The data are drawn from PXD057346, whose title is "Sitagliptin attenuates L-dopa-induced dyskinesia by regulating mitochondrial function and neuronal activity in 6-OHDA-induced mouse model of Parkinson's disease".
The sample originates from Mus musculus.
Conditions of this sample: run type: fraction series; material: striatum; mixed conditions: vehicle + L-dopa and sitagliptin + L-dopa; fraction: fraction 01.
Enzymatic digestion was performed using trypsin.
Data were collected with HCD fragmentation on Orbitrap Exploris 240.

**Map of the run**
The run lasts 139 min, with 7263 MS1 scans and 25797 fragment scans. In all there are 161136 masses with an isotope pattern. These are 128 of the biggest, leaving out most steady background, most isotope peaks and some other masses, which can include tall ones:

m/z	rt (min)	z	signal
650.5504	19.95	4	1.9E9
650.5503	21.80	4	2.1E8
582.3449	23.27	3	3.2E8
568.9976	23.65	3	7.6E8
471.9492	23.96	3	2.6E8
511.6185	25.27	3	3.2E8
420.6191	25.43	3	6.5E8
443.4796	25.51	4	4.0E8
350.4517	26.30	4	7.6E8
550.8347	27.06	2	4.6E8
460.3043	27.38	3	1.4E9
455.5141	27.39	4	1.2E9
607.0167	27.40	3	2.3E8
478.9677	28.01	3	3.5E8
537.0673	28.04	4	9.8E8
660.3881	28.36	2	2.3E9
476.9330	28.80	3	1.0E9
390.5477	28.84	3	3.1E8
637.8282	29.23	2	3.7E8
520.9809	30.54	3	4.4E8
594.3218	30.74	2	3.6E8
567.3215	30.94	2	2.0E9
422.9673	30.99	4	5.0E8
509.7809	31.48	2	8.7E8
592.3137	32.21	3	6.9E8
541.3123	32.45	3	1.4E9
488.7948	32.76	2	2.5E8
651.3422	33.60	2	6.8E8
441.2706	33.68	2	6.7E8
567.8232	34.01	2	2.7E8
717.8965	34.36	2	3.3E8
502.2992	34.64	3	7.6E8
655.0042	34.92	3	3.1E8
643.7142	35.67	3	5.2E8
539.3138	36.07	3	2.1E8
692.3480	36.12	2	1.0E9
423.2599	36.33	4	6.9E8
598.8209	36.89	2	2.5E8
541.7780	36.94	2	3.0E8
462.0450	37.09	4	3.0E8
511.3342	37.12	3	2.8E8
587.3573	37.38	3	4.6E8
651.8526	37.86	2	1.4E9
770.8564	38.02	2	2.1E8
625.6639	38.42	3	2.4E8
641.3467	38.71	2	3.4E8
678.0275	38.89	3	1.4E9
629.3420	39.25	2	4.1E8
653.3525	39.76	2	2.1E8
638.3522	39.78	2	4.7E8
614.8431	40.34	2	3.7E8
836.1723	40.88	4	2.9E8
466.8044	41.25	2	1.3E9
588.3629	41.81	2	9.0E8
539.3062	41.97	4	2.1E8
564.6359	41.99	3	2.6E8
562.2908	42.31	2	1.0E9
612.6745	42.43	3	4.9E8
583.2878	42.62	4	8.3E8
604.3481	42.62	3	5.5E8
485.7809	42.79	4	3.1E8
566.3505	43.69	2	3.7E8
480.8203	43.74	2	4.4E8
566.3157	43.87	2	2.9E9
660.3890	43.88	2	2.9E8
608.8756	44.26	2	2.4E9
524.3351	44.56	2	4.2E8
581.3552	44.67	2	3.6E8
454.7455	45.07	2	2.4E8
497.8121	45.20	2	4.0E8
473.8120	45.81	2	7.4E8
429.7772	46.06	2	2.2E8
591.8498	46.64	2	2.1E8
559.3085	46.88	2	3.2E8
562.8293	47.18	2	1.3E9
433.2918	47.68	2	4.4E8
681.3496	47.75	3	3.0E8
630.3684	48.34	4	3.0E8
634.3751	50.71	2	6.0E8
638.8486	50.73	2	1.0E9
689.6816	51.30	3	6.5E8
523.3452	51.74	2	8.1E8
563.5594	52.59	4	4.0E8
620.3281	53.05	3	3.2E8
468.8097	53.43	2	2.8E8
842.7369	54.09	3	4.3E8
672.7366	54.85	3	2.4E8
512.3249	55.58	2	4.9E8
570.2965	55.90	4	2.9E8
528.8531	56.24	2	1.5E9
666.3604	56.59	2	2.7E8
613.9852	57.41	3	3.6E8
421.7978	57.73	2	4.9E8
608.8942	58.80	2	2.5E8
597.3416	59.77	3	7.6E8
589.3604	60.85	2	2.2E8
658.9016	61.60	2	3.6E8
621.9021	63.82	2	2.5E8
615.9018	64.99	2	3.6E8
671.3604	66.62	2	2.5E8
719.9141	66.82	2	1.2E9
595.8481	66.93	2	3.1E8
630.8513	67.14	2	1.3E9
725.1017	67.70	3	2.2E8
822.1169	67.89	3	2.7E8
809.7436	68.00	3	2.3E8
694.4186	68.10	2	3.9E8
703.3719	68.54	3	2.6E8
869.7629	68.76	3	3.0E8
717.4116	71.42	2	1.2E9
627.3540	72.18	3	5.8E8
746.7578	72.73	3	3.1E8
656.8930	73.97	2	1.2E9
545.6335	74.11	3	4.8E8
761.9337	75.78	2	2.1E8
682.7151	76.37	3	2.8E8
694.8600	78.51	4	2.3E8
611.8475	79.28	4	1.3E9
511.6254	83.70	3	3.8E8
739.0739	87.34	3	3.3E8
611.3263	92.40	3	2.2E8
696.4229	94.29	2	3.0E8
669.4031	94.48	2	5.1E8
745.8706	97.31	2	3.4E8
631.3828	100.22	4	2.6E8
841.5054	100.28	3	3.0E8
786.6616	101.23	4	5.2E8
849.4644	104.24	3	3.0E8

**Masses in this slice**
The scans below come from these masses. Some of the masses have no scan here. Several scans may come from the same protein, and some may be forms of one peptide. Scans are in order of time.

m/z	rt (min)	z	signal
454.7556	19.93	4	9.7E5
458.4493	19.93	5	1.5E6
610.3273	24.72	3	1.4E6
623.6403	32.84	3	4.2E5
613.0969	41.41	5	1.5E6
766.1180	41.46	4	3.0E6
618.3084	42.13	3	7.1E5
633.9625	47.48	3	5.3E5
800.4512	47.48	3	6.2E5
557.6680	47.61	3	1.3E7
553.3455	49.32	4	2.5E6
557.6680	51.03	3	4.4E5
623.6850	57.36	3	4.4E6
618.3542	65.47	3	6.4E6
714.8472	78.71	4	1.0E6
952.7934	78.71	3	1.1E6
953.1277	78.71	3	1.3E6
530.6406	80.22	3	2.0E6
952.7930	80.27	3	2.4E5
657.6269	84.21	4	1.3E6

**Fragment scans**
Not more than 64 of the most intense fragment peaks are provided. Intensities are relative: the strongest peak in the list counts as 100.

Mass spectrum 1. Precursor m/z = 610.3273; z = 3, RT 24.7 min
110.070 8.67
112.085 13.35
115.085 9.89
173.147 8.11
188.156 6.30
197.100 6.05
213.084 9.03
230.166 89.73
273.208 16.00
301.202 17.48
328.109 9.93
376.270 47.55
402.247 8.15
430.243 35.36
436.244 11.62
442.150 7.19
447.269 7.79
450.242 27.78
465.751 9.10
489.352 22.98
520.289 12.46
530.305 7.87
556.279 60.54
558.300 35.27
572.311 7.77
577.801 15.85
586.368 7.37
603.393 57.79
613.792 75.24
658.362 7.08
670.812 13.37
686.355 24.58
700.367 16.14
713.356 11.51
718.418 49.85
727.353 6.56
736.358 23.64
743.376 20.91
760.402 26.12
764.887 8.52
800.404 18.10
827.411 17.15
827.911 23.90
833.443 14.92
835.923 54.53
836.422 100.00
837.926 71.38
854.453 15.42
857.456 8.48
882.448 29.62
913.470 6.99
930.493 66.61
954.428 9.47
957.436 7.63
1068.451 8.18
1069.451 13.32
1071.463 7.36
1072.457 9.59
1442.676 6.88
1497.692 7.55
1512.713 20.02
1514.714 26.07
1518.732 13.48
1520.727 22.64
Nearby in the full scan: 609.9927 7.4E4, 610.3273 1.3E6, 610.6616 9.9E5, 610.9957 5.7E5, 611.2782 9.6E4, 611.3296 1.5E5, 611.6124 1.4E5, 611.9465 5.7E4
Fragment ions:
- 376.27: y1 +K[TMT6plex]
- 489.35: y2 +L
- 603.39: y3 +N
- 718.42: y4 +D
- 833.44: y5 +D
- 930.49: y6 +P
- 465.75: y6++
- 572.31: y8++ +GR
- 700.37: y10++ +QQ
- 764.89: y11++ +E
- 301.20: b1 +[TMT6plex]-A
- 430.24: b2 +E
- 558.30: b3 +Q
- 686.36: b4 +Q
- 743.38: b5 +G
- 450.24: b6++ +R
- 556.28: b8++ +PD
- 613.79: b9++ +D
- 670.81: b10++ +N
- 727.35: b11++ +L
- 586.37: y3-NH3
- 913.47: y6-NH3
- 882.45: b6-NH3
- 273.21: a1
- 402.25: a2
- 530.31: a3
- 658.36: a4
- 213.08: internal PD
- 328.11: internal PDD
- 442.15: internal PDDN
- 112.09: imm(R-NH3)
- 230.17: intact tag
Best hit: [TMT6plex]-AEQQGRPDDNLK[TMT6plex] (firm)
Protein: Adenylate kinase isoenzyme 5 (Ak5, Q920P5)

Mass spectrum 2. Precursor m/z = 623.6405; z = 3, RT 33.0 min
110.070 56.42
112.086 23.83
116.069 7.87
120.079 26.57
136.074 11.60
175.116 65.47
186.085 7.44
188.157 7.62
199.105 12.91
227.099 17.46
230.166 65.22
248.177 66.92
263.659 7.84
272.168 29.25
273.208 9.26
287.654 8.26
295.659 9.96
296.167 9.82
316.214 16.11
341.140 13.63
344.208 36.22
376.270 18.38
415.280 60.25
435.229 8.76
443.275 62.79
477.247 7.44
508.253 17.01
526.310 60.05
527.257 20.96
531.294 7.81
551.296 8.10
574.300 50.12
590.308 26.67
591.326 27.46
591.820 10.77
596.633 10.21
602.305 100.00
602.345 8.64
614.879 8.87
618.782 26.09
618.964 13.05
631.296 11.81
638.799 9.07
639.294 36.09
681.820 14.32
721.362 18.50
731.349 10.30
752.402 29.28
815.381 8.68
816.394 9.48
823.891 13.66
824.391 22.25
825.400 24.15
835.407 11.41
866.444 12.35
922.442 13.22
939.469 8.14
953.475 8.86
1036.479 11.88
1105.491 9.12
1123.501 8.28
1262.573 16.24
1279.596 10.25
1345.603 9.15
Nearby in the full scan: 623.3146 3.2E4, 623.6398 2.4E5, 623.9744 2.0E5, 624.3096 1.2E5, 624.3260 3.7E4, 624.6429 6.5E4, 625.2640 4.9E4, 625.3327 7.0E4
Fragment ions:
- 175.12: y1 +R
- 591.33: y4 +PYR
- 296.17: y4++
- 939.47: y7 +SNF
- 527.26: y8++ +N
- 1279.60: y10 +PE
- 344.21: b1 +[TMT6plex]-N
- 443.28: b2 +V
- 590.31: b3 +M[Oxidation]
- 816.39: b5 +PE
- 477.25: y3-NH3
- 574.30: y4-NH3
- 287.65: y4-NH3++
- 721.36: y5-NH3
- 835.41: y6-NH3
- 922.44: y7-NH3
- 1036.48: y8-NH3
- 1262.57: y10-NH3
- 631.30: y10-H2O++
- 526.31: b3-CH4SO
- 752.40: b5-CH4SO
- 866.44: b6-CH4SO
- 953.48: b7-CH4SO
- 316.21: a1
- 415.28: a2
- 602.31: parent-CH4SO+++
- 341.14: internal PEN
- 112.09: imm(R-NH3)
- 120.08: imm(F)
- 136.07: imm(Y)
- 230.17: intact tag
Best hit: [TMT6plex]-NVM[Oxidation]PENSNFPYRR (firm)
Protein: Adenylate kinase isoenzyme 5 (Ak5, Q920P5)

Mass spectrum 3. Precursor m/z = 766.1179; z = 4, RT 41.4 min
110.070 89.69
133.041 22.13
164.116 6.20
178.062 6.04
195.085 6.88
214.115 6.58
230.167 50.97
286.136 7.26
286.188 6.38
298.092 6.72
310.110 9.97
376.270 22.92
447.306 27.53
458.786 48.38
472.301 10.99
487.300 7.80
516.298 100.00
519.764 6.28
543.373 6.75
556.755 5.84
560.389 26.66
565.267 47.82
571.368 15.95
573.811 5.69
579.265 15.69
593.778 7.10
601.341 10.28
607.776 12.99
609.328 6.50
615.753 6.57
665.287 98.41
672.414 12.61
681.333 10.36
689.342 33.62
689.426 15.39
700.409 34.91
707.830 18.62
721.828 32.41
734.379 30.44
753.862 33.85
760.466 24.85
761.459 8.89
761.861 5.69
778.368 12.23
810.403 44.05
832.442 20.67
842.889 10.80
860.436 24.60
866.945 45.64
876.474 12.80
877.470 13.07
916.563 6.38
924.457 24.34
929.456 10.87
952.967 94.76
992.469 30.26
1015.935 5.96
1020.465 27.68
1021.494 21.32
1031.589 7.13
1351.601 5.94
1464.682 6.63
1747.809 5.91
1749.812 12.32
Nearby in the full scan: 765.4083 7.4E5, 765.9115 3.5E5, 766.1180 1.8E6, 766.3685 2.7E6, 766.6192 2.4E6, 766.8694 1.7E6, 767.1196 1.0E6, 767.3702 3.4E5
Fragment ions:
- 376.27: y1 +K[TMT6plex]
- 447.31: y2 +A
- 560.39: y3 +L
- 689.43: y4 +E
- 760.47: y5 +A
- 916.56: y6 +R
- 458.79: y6++
- 1031.59: y7 +D
- 516.30: y7++
- 573.81: y8++ +D
- 609.33: y9++ +A
- 689.34: y10++ +C[Carbamidomethyl]
- 753.86: y11++ +E
- 810.40: y12++ +L
- 866.95: y13++ +L
- 924.46: y14++ +D
- 952.97: y15++ +G
- 1021.49: y16++ +H
- 681.33: y16+++
- 214.12: b2 +VN
- 571.37: b3 +K[TMT6plex]
- 286.19: b3++
- 700.41: b4 +E
- 860.44: b5 +C[Carbamidomethyl]
- 1020.47: b6 +C[Carbamidomethyl]
- 579.27: b7++ +H
- 607.78: b8++ +G
- 665.29: b9++ +D
- 721.83: b10++ +L
- 778.37: b11++ +L
- 842.89: b12++ +E
- 1015.94: b15++ +C[Carbamidomethyl]AD
- 543.37: a3
- 672.41: a4
- 832.44: a5
- 992.47: a6
- 761.86: parent-NH3++++
- 195.09: internal HG
- 286.14: internal GDL
- 298.09: internal C[Carbamidomethyl]H
- 310.11: internal HGD
- 472.30: internal NK[TMT6plex]
- 487.30: internal K[TMT6plex]E
- 601.34: internal NK[TMT6plex]E
- 110.07: imm(H)
- 133.04: imm(C(cam))
- 230.17: intact tag
Best hit: VNK[TMT6plex]EC[Carbamidomethyl]C[Carbamidomethyl]HGDLLEC[Carbamidomethyl]ADDRAELAK[TMT6plex] (firm)
Protein: Albumin (Alb, P07724)

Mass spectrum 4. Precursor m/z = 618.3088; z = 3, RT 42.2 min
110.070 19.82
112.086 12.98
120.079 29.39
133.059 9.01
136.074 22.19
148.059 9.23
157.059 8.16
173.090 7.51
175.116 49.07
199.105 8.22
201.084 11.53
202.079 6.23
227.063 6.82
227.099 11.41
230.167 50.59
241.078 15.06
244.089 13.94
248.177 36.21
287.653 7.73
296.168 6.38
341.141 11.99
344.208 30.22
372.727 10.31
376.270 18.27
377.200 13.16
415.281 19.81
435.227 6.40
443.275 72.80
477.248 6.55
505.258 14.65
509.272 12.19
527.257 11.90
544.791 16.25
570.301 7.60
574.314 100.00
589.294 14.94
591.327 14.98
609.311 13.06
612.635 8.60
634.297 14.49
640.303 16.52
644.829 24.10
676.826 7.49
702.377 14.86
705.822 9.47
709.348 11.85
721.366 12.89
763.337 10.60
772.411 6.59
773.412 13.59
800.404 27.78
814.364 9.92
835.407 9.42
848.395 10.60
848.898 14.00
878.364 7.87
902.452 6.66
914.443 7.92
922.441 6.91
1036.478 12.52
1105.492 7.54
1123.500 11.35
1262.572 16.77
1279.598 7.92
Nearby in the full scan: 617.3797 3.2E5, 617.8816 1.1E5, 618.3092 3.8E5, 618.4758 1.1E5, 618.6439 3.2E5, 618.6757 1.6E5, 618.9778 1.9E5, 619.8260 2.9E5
Against scan 2, the neutral mass is about 16.00 Da lighter. The peaks in common include that scan's b1, b2, y1, y4, y4++, y8++ and y10. Moved by the same mass: scan 2's b3 to 574.31, b5 to 800.40.
Fragment ions:
- 175.12: y1 +R
- 591.33: y4 +PYR
- 296.17: y4++
- 527.26: y8++
- 1279.60: y10 +PE
- 640.30: y10++
- 705.82: y11++ +M
- 344.21: b1 +[TMT6plex]-N
- 443.28: b2 +V
- 574.31: b3 +M
- 800.40: b5 +PE
- 914.44: b6 +N
- 477.25: y3-NH3
- 287.65: y4-NH3++
- 721.37: y5-NH3
- 835.41: y6-NH3
- 922.44: y7-NH3
- 1036.48: y8-NH3
- 1262.57: y10-NH3
- 415.28: a2
- 772.41: a5
- 612.64: parent-NH3+++
- 199.11: internal PE-CO
- 202.08: internal NS
- 227.10: internal PE
- 244.09: internal EN
- 341.14: internal PEN
- 112.09: imm(R-NH3)
- 120.08: imm(F)
- 136.07: imm(Y)
- 230.17: intact tag
Best hit: [TMT6plex]-NVMPENSNFPYRR (firm)
Protein: Adenylate kinase isoenzyme 5 (Ak5, Q920P5)

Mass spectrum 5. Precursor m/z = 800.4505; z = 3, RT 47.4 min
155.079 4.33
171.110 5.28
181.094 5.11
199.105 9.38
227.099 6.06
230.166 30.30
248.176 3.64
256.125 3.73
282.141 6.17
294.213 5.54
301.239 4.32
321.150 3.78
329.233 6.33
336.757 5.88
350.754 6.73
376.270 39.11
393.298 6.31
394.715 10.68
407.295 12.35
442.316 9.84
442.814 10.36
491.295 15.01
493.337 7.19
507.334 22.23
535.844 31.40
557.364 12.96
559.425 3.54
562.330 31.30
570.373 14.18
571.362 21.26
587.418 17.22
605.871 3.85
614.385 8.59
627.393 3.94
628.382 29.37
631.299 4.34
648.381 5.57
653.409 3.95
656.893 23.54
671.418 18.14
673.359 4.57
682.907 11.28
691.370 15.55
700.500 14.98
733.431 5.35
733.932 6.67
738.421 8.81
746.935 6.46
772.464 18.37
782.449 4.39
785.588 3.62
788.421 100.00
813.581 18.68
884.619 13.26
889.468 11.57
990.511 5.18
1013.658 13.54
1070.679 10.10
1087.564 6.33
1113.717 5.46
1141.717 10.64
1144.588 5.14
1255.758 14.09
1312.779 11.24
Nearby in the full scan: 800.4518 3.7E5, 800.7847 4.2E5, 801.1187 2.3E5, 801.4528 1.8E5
Fragment ions:
- 376.27: y1 +K[TMT6plex]
- 491.30: y2 +D
- 562.33: y3 +A
- 691.37: y4 +E
- 788.42: y5 +P
- 394.72: y5++
- 889.47: y6 +T
- 990.51: y7 +T
- 1087.56: y8 +P
- 1144.59: y9 +G
- 587.42: b1 +[TMT6plex]-K[TMT6plex]
- 294.21: b1++
- 700.50: b2 +I
- 350.75: b2++
- 813.58: b3 +I
- 407.30: b3++
- 884.62: b4 +A
- 442.81: b4++
- 1013.66: b5 +E
- 507.33: b5++
- 1070.68: b6 +G
- 535.84: b6++
- 1141.72: b7 +A
- 571.36: b7++
- 1255.76: b8 +N
- 628.38: b8++
- 1312.78: b9 +G
- 656.89: b9++
- 673.36: y4-H2O
- 648.38: b9-NH3++
- 746.94: b11-H2O++
- 559.43: a1
- 785.59: a3
- 1113.72: a7
- 155.08: internal GP
- 171.11: internal PT-CO
- 181.09: internal PT-H2O
- 199.11: internal PT
- 227.10: internal PE
- 256.13: internal GPT
- 230.17: intact tag
Best hit: [TMT6plex]-K[TMT6plex]IIAEGANGPTTPEADK[TMT6plex] (firm)
Protein: Glutamate dehydrogenase 1, mitochondrial (Glud1, P26443)

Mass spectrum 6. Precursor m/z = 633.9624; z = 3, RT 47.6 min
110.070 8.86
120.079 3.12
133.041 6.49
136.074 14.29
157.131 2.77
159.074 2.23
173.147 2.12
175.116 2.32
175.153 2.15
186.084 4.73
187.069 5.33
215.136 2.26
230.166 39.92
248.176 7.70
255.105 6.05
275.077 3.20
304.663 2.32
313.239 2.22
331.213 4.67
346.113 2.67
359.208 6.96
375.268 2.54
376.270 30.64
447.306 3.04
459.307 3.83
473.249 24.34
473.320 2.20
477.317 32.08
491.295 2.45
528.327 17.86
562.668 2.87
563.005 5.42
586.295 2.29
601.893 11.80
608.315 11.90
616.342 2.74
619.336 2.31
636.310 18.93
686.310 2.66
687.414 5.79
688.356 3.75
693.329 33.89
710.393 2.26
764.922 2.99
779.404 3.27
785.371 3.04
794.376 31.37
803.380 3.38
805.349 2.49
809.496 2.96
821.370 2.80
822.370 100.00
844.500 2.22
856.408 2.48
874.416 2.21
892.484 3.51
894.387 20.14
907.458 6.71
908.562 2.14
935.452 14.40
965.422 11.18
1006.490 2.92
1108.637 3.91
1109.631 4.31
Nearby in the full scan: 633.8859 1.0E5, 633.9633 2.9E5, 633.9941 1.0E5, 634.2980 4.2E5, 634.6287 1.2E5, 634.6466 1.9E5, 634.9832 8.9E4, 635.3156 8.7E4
Fragment ions:
- 376.27: y1 +K[TMT6plex]
- 477.32: y2 +T
- 894.39: y5 +D[Dehydrated]C[Carbamidomethyl]C[Carbamidomethyl]
- 965.42: y6 +A
- 359.21: b1 +[TMT6plex]-E
- 473.25: b2 +N
- 636.31: b3 +Y
- 693.33: b4 +G
- 822.37: b5 +E
- 935.45: b6 +L
- 1006.49: b7 +A
- 459.31: y2-H2O
- 619.34: y3-H2O
- 805.35: b5-NH3
- 331.21: a1
- 608.32: a3
- 794.38: a5
- 907.46: a6
- 159.07: internal GE-CO
- 187.07: internal GE
- 133.04: imm(C(cam))
- 136.07: imm(Y)
- 230.17: intact tag
Best hit: [TMT6plex]-ENYGELAD[Dehydrated]C[Carbamidomethyl]C[Carbamidomethyl]TK[TMT6plex] (fair); [TMT6plex]-ENYGELADC[Carbamidomethyl]C[Carbamidomethyl]T[Dehydrated]K[TMT6plex] (speculative)
The doubt is over which residue is modified.
Protein: Albumin (Alb, P07724)

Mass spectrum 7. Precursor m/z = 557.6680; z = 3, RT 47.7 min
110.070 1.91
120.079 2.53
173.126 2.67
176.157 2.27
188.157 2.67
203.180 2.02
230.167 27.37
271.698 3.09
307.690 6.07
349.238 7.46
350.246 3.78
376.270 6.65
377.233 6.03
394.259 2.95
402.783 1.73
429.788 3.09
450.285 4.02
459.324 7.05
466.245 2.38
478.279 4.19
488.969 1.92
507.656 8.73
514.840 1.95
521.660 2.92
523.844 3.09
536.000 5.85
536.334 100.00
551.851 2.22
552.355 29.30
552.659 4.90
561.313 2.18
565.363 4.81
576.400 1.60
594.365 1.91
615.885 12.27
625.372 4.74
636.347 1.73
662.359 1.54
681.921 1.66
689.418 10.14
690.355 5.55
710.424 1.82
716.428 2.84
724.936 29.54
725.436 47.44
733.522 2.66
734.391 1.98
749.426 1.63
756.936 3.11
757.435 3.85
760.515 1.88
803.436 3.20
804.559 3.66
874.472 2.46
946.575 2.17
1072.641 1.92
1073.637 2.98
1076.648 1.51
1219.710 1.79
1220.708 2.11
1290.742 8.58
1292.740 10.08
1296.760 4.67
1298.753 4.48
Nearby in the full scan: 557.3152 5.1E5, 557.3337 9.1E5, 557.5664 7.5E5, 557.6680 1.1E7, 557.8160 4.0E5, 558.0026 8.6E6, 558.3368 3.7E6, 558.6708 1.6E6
Fragment ions:
- 376.27: y1 +K[TMT6plex]
- 733.52: y2 +K[TMT6plex]
- 804.56: y3 +A
- 402.78: y3++
- 459.32: y4++ +L
- 523.84: y5++ +E
- 377.23: b1 +[TMT6plex]-F
- 478.28: b2 +T
- 514.84: y5-H2O++
- 561.31: b3-CH4SO
- 690.36: b4-CH4SO
- 803.44: b5-CH4SO
- 874.47: b6-CH4SO
- 349.24: a1
- 450.29: a2
- 536.33: parent-CH4SO+++
- 120.08: imm(F)
- 230.17: intact tag
Best hit: [TMT6plex]-FTM[Oxidation]ELAK[TMT6plex]K[TMT6plex] (good)
Protein: Glutamate dehydrogenase 1, mitochondrial (Glud1, P26443)

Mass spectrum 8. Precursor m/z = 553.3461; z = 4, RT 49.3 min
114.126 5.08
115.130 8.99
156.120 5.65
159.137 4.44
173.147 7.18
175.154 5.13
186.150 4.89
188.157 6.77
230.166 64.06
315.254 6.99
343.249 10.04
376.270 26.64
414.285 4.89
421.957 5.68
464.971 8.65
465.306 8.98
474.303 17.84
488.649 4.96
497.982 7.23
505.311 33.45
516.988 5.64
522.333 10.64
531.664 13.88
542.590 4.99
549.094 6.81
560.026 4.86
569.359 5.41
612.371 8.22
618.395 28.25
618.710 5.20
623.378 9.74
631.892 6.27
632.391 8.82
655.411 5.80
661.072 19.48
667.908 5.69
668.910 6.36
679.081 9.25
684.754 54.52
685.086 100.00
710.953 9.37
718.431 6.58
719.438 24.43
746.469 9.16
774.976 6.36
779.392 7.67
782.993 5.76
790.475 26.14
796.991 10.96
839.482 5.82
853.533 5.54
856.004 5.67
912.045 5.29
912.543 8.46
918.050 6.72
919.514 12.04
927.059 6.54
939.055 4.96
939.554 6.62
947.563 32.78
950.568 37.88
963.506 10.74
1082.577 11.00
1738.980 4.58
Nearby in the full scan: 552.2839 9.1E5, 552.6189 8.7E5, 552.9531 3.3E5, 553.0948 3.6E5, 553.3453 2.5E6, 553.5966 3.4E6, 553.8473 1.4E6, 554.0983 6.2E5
Fragment ions:
- 376.27: y1 +K[TMT6plex]
- 505.31: y2 +E
- 618.40: y3 +L
- 719.44: y4 +T
- 790.48: y5 +A
- 919.51: y6 +E
- 1082.58: y7 +Y
- 623.38: y10+++ +AK[TMT6plex]K[TMT6plex]
- 343.25: b1 +[TMT6plex]-L
- 414.29: b2 +A
- 710.95: b6++
- 474.30: b6+++
- 746.47: b7++ +A
- 497.98: b7+++
- 796.99: b8++ +T
- 531.66: b8+++
- 853.53: b9++ +L
- 569.36: b9+++
- 918.05: b10++ +E
- 612.37: b10+++
- 315.25: a1
- 549.09: parent-NH3++++
- 230.17: intact tag
Best hit: [TMT6plex]-LAK[TMT6plex]K[TMT6plex]YEATLEK[TMT6plex] (firm)
Protein: Albumin (Alb, P07724)

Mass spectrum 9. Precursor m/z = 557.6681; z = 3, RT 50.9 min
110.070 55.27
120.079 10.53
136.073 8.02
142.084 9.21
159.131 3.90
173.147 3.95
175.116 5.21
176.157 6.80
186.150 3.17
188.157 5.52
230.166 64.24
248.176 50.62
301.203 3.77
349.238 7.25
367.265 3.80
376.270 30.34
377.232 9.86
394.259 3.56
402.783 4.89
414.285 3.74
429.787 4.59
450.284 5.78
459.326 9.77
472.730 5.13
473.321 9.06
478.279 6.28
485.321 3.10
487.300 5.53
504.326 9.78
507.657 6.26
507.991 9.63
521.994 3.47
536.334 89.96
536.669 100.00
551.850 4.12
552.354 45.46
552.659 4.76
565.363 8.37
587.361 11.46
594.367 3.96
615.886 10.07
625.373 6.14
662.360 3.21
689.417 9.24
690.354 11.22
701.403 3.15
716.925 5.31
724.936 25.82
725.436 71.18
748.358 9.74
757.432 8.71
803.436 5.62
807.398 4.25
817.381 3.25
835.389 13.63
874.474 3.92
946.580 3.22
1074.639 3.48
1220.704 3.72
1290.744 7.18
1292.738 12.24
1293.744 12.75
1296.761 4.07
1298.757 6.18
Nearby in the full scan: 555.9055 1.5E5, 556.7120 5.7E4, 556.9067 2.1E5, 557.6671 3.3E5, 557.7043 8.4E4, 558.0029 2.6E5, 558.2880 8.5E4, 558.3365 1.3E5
The same precursor as scan 7, but 3 min later. The peaks in common include scan 7's b1, b2, y1, y3++ and y4++.
Fragment ions:
- 376.27: y1 +K[TMT6plex]
- 367.27: y2++ +K[TMT6plex]
- 402.78: y3++ +A
- 459.33: y4++ +L
- 377.23: b1 +[TMT6plex]-F
- 478.28: b2 +T
- 690.35: b4-CH4SO
- 803.44: b5-CH4SO
- 874.47: b6-CH4SO
- 349.24: a1
- 450.28: a2
- 536.33: parent-CH4SO+++
- 120.08: imm(F)
- 230.17: intact tag
- 536.67: parent-CH4SO+++ isotope
Best hit: [TMT6plex]-FTM[Oxidation]ELAK[TMT6plex]K[TMT6plex] (good)
Protein: Glutamate dehydrogenase 1, mitochondrial (Glud1, P26443)

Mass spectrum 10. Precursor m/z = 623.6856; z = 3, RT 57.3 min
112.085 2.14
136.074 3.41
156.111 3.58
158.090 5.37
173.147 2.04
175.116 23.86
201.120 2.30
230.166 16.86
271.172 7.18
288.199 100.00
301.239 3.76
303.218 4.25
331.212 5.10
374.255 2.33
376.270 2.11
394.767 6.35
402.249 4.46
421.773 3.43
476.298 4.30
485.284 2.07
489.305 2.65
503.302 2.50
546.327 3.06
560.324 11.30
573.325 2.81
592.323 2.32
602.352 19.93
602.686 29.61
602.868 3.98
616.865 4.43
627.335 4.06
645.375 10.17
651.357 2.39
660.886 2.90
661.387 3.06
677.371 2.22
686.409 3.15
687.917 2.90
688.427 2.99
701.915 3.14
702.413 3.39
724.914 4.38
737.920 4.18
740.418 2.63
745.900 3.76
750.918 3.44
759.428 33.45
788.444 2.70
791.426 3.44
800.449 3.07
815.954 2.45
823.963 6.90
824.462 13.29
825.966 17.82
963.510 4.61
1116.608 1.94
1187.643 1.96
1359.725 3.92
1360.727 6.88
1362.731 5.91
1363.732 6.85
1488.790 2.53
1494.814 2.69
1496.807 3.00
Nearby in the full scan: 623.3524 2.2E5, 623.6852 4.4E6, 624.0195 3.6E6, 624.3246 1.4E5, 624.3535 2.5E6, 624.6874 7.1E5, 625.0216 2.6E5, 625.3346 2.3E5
Fragment ions:
- 175.12: y1 +R
- 288.20: y2 +L
- 573.33: y5 +GLD
- 686.41: y6 +L
- 800.45: y7 +N
- 963.51: y8 +Y
- 660.89: y9++ +K[TMT6plex]
- 331.21: b1 +[TMT6plex]-T
- 402.25: b2 +A
- 592.32: b6++
- 677.37: b8++ +LG
- 791.43: b10++ +LD
- 158.09: y1-NH3
- 271.17: y2-NH3
- 485.28: b3-CH4SO
- 724.91: b9-H2O++
- 303.22: a1
- 374.26: a2
- 602.35: parent-CH4SO+++
- 112.09: imm(R-NH3)
- 136.07: imm(Y)
- 230.17: intact tag
- 602.69: parent-CH4SO+++ isotope
- 661.39: y9++ isotope
Best hit: [TMT6plex]-TAM[Oxidation]K[TMT6plex]YNLGLDLR (firm)
Protein: Glutamate dehydrogenase 1, mitochondrial (Glud1, P26443)

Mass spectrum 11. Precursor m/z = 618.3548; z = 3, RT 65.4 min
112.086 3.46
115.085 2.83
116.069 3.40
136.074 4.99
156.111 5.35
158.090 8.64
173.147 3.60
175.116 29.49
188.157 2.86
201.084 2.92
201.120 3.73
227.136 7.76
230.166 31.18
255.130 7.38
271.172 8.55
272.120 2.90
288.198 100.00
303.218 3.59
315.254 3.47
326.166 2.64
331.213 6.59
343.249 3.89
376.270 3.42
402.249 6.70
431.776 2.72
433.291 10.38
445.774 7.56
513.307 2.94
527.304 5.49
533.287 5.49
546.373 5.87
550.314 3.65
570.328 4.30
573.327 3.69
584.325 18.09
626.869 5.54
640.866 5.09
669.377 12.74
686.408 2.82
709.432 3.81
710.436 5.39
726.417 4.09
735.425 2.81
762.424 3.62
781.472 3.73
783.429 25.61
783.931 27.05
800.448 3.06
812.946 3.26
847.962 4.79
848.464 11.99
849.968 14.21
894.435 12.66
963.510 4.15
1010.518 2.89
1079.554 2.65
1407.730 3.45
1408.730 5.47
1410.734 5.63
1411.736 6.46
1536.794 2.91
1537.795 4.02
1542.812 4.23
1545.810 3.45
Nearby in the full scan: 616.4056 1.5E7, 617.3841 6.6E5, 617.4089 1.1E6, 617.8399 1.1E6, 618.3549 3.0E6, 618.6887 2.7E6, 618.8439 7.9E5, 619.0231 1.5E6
Compared with scan 10, this peptide measures about 15.99 Da lighter. Shared peaks include scan 10's b1, b2, y1, y2, y5, y6, y7 and y8. Shifted by that mass, divided by the ion's charge: that scan's b6++ to 584.33, b8++ to 669.38, b10++ to 783.43.
Fragment ions:
- 175.12: y1 +R
- 288.20: y2 +L
- 573.33: y5 +GLD
- 686.41: y6 +L
- 800.45: y7 +N
- 963.51: y8 +Y
- 331.21: b1 +[TMT6plex]-T
- 402.25: b2 +A
- 533.29: b3 +M
- 445.77: b4++ +K[TMT6plex]
- 527.30: b5++ +Y
- 584.33: b6++ +N
- 640.87: b7++ +L
- 669.38: b8++ +G
- 783.43: b10++ +LD
- 158.09: y1-NH3
- 271.17: y2-NH3
- 303.22: a1
- 112.09: imm(R-NH3)
- 136.07: imm(Y)
- 230.17: intact tag
- 783.93: b10++ isotope
Best hit: [TMT6plex]-TAMK[TMT6plex]YNLGLDLR (firm)
Protein: Glutamate dehydrogenase 1, mitochondrial (Glud1, P26443)

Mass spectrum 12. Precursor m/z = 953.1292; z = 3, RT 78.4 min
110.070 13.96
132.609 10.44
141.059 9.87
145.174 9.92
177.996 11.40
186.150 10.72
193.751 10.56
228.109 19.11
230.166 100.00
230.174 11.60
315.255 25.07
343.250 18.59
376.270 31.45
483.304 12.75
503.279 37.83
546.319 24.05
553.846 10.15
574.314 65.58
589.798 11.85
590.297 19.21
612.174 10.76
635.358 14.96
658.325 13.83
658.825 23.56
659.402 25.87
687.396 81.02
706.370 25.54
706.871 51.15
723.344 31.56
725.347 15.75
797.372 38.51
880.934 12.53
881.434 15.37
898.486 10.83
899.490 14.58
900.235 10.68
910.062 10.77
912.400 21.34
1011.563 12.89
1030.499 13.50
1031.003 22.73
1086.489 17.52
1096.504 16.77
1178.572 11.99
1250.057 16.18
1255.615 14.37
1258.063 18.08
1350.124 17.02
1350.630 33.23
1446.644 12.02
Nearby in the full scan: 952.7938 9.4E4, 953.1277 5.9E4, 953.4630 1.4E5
Fragment ions:
- 376.27: y1 +K[TMT6plex]
- 797.37: y4 +C[Carbamidomethyl]C[Carbamidomethyl]T
- 912.40: y5 +D
- 343.25: b1 +[TMT6plex]-L
- 503.28: b2 +C[Carbamidomethyl]
- 574.31: b3 +A
- 687.40: b4 +I
- 898.49: b6 +PN
- 1011.56: b7 +L
- 706.37: b10++ +REN[Deamidated]
- 880.93: b13++ +YGE
- 1030.50: b16++ +LAD
- 315.26: a1
- 546.32: a3
- 659.40: a4
- 725.35: internal PNLREN[Deamidated]
- 230.17: intact tag
- 706.87: b10++ isotope
- 881.43: b13++ isotope
- 899.49: b6 isotope
- 1031.00: b16++ isotope
Best hit: [TMT6plex]-LC[Carbamidomethyl]AIPNLREN[Deamidated]YGELADC[Carbamidomethyl]C[Carbamidomethyl]TK[TMT6plex] at M+1 (good)
Protein: Albumin (Alb, P07724)

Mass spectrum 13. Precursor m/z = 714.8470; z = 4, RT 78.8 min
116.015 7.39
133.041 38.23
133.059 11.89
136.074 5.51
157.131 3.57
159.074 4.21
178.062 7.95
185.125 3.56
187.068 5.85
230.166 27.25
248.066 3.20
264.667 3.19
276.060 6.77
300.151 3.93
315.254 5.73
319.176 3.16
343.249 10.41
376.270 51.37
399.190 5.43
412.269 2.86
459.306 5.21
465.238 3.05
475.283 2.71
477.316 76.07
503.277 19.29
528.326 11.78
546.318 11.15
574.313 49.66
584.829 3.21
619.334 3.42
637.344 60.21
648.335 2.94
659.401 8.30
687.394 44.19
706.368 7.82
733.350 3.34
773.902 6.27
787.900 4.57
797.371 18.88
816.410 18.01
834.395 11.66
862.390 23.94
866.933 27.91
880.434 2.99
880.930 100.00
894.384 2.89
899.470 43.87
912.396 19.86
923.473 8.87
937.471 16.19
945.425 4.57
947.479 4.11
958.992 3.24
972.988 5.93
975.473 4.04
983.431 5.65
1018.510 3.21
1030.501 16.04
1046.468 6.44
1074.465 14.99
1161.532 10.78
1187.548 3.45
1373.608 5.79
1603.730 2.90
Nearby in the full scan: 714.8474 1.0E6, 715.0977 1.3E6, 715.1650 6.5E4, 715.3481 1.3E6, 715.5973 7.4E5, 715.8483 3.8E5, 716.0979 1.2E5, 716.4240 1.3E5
Fragment ions:
- 376.27: y1 +K[TMT6plex]
- 477.32: y2 +T
- 637.34: y3 +C[Carbamidomethyl]
- 319.18: y3++
- 797.37: y4 +C[Carbamidomethyl]
- 399.19: y4++
- 912.40: y5 +D
- 983.43: y6 +A
- 343.25: b1 +[TMT6plex]-L
- 503.28: b2 +C[Carbamidomethyl]
- 574.31: b3 +A
- 687.39: b4 +I
- 899.47: b6 +PN[Deamidated]
- 584.83: b8++ +LR
- 706.37: b10++ +EN
- 787.90: b11++ +Y
- 816.41: b12++ +G
- 880.93: b13++ +E
- 937.47: b14++ +L
- 972.99: b15++ +A
- 1030.50: b16++ +D
- 459.31: y2-H2O
- 619.33: y3-H2O
- 894.38: y5-H2O
- 315.25: a1
- 475.28: a2
- 546.32: a3
- 659.40: a4
- 157.13: internal AI-CO
- 159.07: internal GE-CO
- 185.13: internal AI
- 187.07: internal GE
- 248.07: internal DC[Carbamidomethyl]-CO
- 276.06: internal DC[Carbamidomethyl]
- 300.15: internal GEL
- 133.04: imm(C(cam))
- 136.07: imm(Y)
- 230.17: intact tag
Best hit: [TMT6plex]-LC[Carbamidomethyl]AIPN[Deamidated]LRENYGELADC[Carbamidomethyl]C[Carbamidomethyl]TK[TMT6plex] (firm)
Protein: Albumin (Alb, P07724)

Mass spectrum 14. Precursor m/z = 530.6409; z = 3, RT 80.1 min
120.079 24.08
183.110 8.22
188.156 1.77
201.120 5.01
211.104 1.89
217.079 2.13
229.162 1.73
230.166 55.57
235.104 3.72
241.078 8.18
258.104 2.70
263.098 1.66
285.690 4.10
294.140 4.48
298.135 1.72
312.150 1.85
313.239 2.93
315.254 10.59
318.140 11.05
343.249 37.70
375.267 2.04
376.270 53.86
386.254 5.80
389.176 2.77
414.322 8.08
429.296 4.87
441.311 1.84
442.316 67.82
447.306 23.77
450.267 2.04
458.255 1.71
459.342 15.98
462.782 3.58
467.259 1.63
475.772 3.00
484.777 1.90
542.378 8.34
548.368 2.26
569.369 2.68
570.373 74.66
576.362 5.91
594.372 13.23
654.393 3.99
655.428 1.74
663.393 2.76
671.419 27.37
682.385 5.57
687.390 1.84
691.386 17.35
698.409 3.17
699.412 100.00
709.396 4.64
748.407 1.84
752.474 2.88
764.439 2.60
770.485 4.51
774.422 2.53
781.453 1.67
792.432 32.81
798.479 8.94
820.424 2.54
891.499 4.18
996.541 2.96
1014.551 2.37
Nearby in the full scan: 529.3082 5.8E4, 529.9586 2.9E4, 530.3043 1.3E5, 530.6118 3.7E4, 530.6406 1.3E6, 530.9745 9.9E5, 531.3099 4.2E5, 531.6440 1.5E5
Fragment ions:
- 376.27: y1 +K[TMT6plex]
- 447.31: y2 +A
- 594.37: y3 +F
- 691.39: y4 +D[Dehydrated]
- 792.43: y5 +T
- 891.50: y6 +V
- 343.25: b1 +[TMT6plex]-L
- 442.32: b2 +V
- 570.37: b3 +Q
- 699.41: b4 +E
- 798.48: b5 +V
- 996.54: b7 +TD[Dehydrated]
- 429.30: y2-H2O
- 576.36: y3-H2O
- 774.42: y5-H2O
- 682.39: b4-NH3
- 781.45: b5-NH3
- 315.25: a1
- 414.32: a2
- 542.38: a3
- 671.42: a4
- 770.49: a5
- 183.11: internal VT-H2O
- 201.12: internal VT
- 258.10: internal QE
- 298.14: internal VTD[Dehydrated]
- 120.08: imm(F)
- 230.17: intact tag
Best hit: [TMT6plex]-LVQEVTD[Dehydrated]FAK[TMT6plex] (tentative); [TMT6plex]-LVQEVT[Dehydrated]DFAK[TMT6plex] (speculative)
The doubt is over which residue is modified.
Protein: Albumin (Alb, P07724)

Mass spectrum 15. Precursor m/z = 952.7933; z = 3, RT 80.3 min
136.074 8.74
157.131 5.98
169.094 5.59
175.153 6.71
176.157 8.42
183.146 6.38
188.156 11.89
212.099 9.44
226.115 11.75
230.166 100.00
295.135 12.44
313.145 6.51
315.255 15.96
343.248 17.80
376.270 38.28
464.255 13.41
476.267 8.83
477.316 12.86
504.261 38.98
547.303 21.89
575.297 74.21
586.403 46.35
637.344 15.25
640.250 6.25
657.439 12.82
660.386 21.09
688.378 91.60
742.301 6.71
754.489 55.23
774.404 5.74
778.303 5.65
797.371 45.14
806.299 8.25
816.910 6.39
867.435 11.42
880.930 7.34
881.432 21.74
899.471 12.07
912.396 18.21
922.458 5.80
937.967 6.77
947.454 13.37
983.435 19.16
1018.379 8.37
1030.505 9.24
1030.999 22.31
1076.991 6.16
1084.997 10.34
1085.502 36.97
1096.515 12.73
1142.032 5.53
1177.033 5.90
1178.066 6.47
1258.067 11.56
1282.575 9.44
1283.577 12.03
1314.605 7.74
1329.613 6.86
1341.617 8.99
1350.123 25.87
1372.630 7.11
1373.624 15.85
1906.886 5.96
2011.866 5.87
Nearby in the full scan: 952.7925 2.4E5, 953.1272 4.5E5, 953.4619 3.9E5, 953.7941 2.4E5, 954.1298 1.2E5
Fragment ions: none made
Best hit: no confident match

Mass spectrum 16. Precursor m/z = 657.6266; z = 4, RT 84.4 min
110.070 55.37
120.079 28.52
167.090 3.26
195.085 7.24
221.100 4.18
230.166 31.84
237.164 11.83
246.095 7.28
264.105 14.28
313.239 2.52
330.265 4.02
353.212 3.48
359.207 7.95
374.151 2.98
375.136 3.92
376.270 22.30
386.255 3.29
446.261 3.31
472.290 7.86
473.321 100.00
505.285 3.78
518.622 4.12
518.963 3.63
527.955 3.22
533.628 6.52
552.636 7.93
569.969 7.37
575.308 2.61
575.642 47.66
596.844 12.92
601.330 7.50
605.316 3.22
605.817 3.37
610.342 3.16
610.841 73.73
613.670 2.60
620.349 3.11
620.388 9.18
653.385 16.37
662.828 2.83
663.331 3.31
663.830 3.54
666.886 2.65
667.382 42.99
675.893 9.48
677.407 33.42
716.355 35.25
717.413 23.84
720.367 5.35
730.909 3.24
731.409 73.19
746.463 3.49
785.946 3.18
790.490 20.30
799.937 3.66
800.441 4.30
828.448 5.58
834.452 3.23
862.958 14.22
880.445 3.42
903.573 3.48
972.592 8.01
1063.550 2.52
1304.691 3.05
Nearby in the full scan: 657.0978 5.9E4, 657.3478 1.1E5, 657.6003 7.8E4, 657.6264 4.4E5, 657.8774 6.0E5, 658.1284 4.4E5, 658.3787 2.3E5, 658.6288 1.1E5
Fragment ions:
- 376.27: y1 +K[TMT6plex]
- 473.32: y2 +P
- 237.16: y2++
- 620.39: y3 +F
- 677.41: y4 +G
- 790.49: y5 +L
- 903.57: y6 +I
- 972.59: y7 +S[Dehydrated]
- 359.21: b1 +[TMT6plex]-E
- 472.29: b2 +L
- 601.33: b3 +E
- 716.36: b4 +D
- 610.84: b6++ +FK[TMT6plex]
- 667.38: b7++ +L
- 731.41: b8++ +Q
- 799.94: b9++ +H
- 533.63: b9+++
- 828.45: b10++ +G
- 552.64: b10+++
- 862.96: b11++ +S[Dehydrated]
- 575.64: b11+++
- 167.09: internal HG-CO
- 195.09: internal HG
- 246.10: internal HGS[Dehydrated]-H2O
- 264.11: internal HGS[Dehydrated]
- 353.21: internal GS[Dehydrated]IL
- 620.35: internal DFK[TMT6plex]
- 746.46: internal FK[TMT6plex]LQ
- 110.07: imm(H)
- 120.08: imm(F)
- 230.17: intact tag
- 800.44: b9++ isotope
Best hit: [TMT6plex]-ELEDFK[TMT6plex]LQHGS[Dehydrated]ILGFPK[TMT6plex] (good)
Protein: Glutamate dehydrogenase 1, mitochondrial (Glud1, P26443)

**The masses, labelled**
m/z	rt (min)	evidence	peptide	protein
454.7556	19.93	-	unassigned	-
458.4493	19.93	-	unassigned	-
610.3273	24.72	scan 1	[TMT6plex]-AEQQGRPDDNLK[TMT6plex]	Ak5
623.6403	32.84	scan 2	[TMT6plex]-NVM[Oxidation]PENSNFPYRR	Ak5
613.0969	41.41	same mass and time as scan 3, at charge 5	VNK[TMT6plex]EC[Carbamidomethyl]C[Carbamidomethyl]HGDLLEC[Carbamidomethyl]ADDRAELAK[TMT6plex]	Alb
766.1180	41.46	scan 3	VNK[TMT6plex]EC[Carbamidomethyl]C[Carbamidomethyl]HGDLLEC[Carbamidomethyl]ADDRAELAK[TMT6plex]	Alb
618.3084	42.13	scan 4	[TMT6plex]-NVMPENSNFPYRR	Ak5
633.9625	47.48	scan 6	[TMT6plex]-ENYGELAD[Dehydrated]C[Carbamidomethyl]C[Carbamidomethyl]TK[TMT6plex] (site uncertain)	Alb
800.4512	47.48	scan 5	[TMT6plex]-K[TMT6plex]IIAEGANGPTTPEADK[TMT6plex]	Glud1
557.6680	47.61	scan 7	[TMT6plex]-FTM[Oxidation]ELAK[TMT6plex]K[TMT6plex]	Glud1
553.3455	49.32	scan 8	[TMT6plex]-LAK[TMT6plex]K[TMT6plex]YEATLEK[TMT6plex]	Alb
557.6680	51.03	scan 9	[TMT6plex]-FTM[Oxidation]ELAK[TMT6plex]K[TMT6plex]	Glud1
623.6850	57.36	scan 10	[TMT6plex]-TAM[Oxidation]K[TMT6plex]YNLGLDLR	Glud1
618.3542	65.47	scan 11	[TMT6plex]-TAMK[TMT6plex]YNLGLDLR	Glud1
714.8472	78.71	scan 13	[TMT6plex]-LC[Carbamidomethyl]AIPN[Deamidated]LRENYGELADC[Carbamidomethyl]C[Carbamidomethyl]TK[TMT6plex]	Alb
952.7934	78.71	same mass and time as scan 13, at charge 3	[TMT6plex]-LC[Carbamidomethyl]AIPN[Deamidated]LRENYGELADC[Carbamidomethyl]C[Carbamidomethyl]TK[TMT6plex]	Alb
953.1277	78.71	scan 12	[TMT6plex]-LC[Carbamidomethyl]AIPNLREN[Deamidated]YGELADC[Carbamidomethyl]C[Carbamidomethyl]TK[TMT6plex] at M+1	Alb
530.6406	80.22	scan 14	[TMT6plex]-LVQEVTD[Dehydrated]FAK[TMT6plex] (site uncertain)	Alb
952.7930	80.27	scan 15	unassigned	-
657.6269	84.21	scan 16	[TMT6plex]-ELEDFK[TMT6plex]LQHGS[Dehydrated]ILGFPK[TMT6plex]	Glud1

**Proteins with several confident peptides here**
- Scans 1, 2 and 4: 2 peptides of Adenylate kinase isoenzyme 5 (Ak5, Q920P5). These scans cover residues 82-94 and 258-269 of its 562 residues.
- Scans 3, 6, 8, 12, 13 and 14: 5 peptides of Albumin (Alb, P07724). These scans cover residues 66-75, 98-117, 265-286 and 373-383 of its 608 residues.
- Scans 5, 7, 9, 10, 11 and 16: 4 peptides of Glutamate dehydrogenase 1, mitochondrial (Glud1, P26443). These scans cover residues 205-212, 347-363, 399-415 and 524-535 of its 558 residues.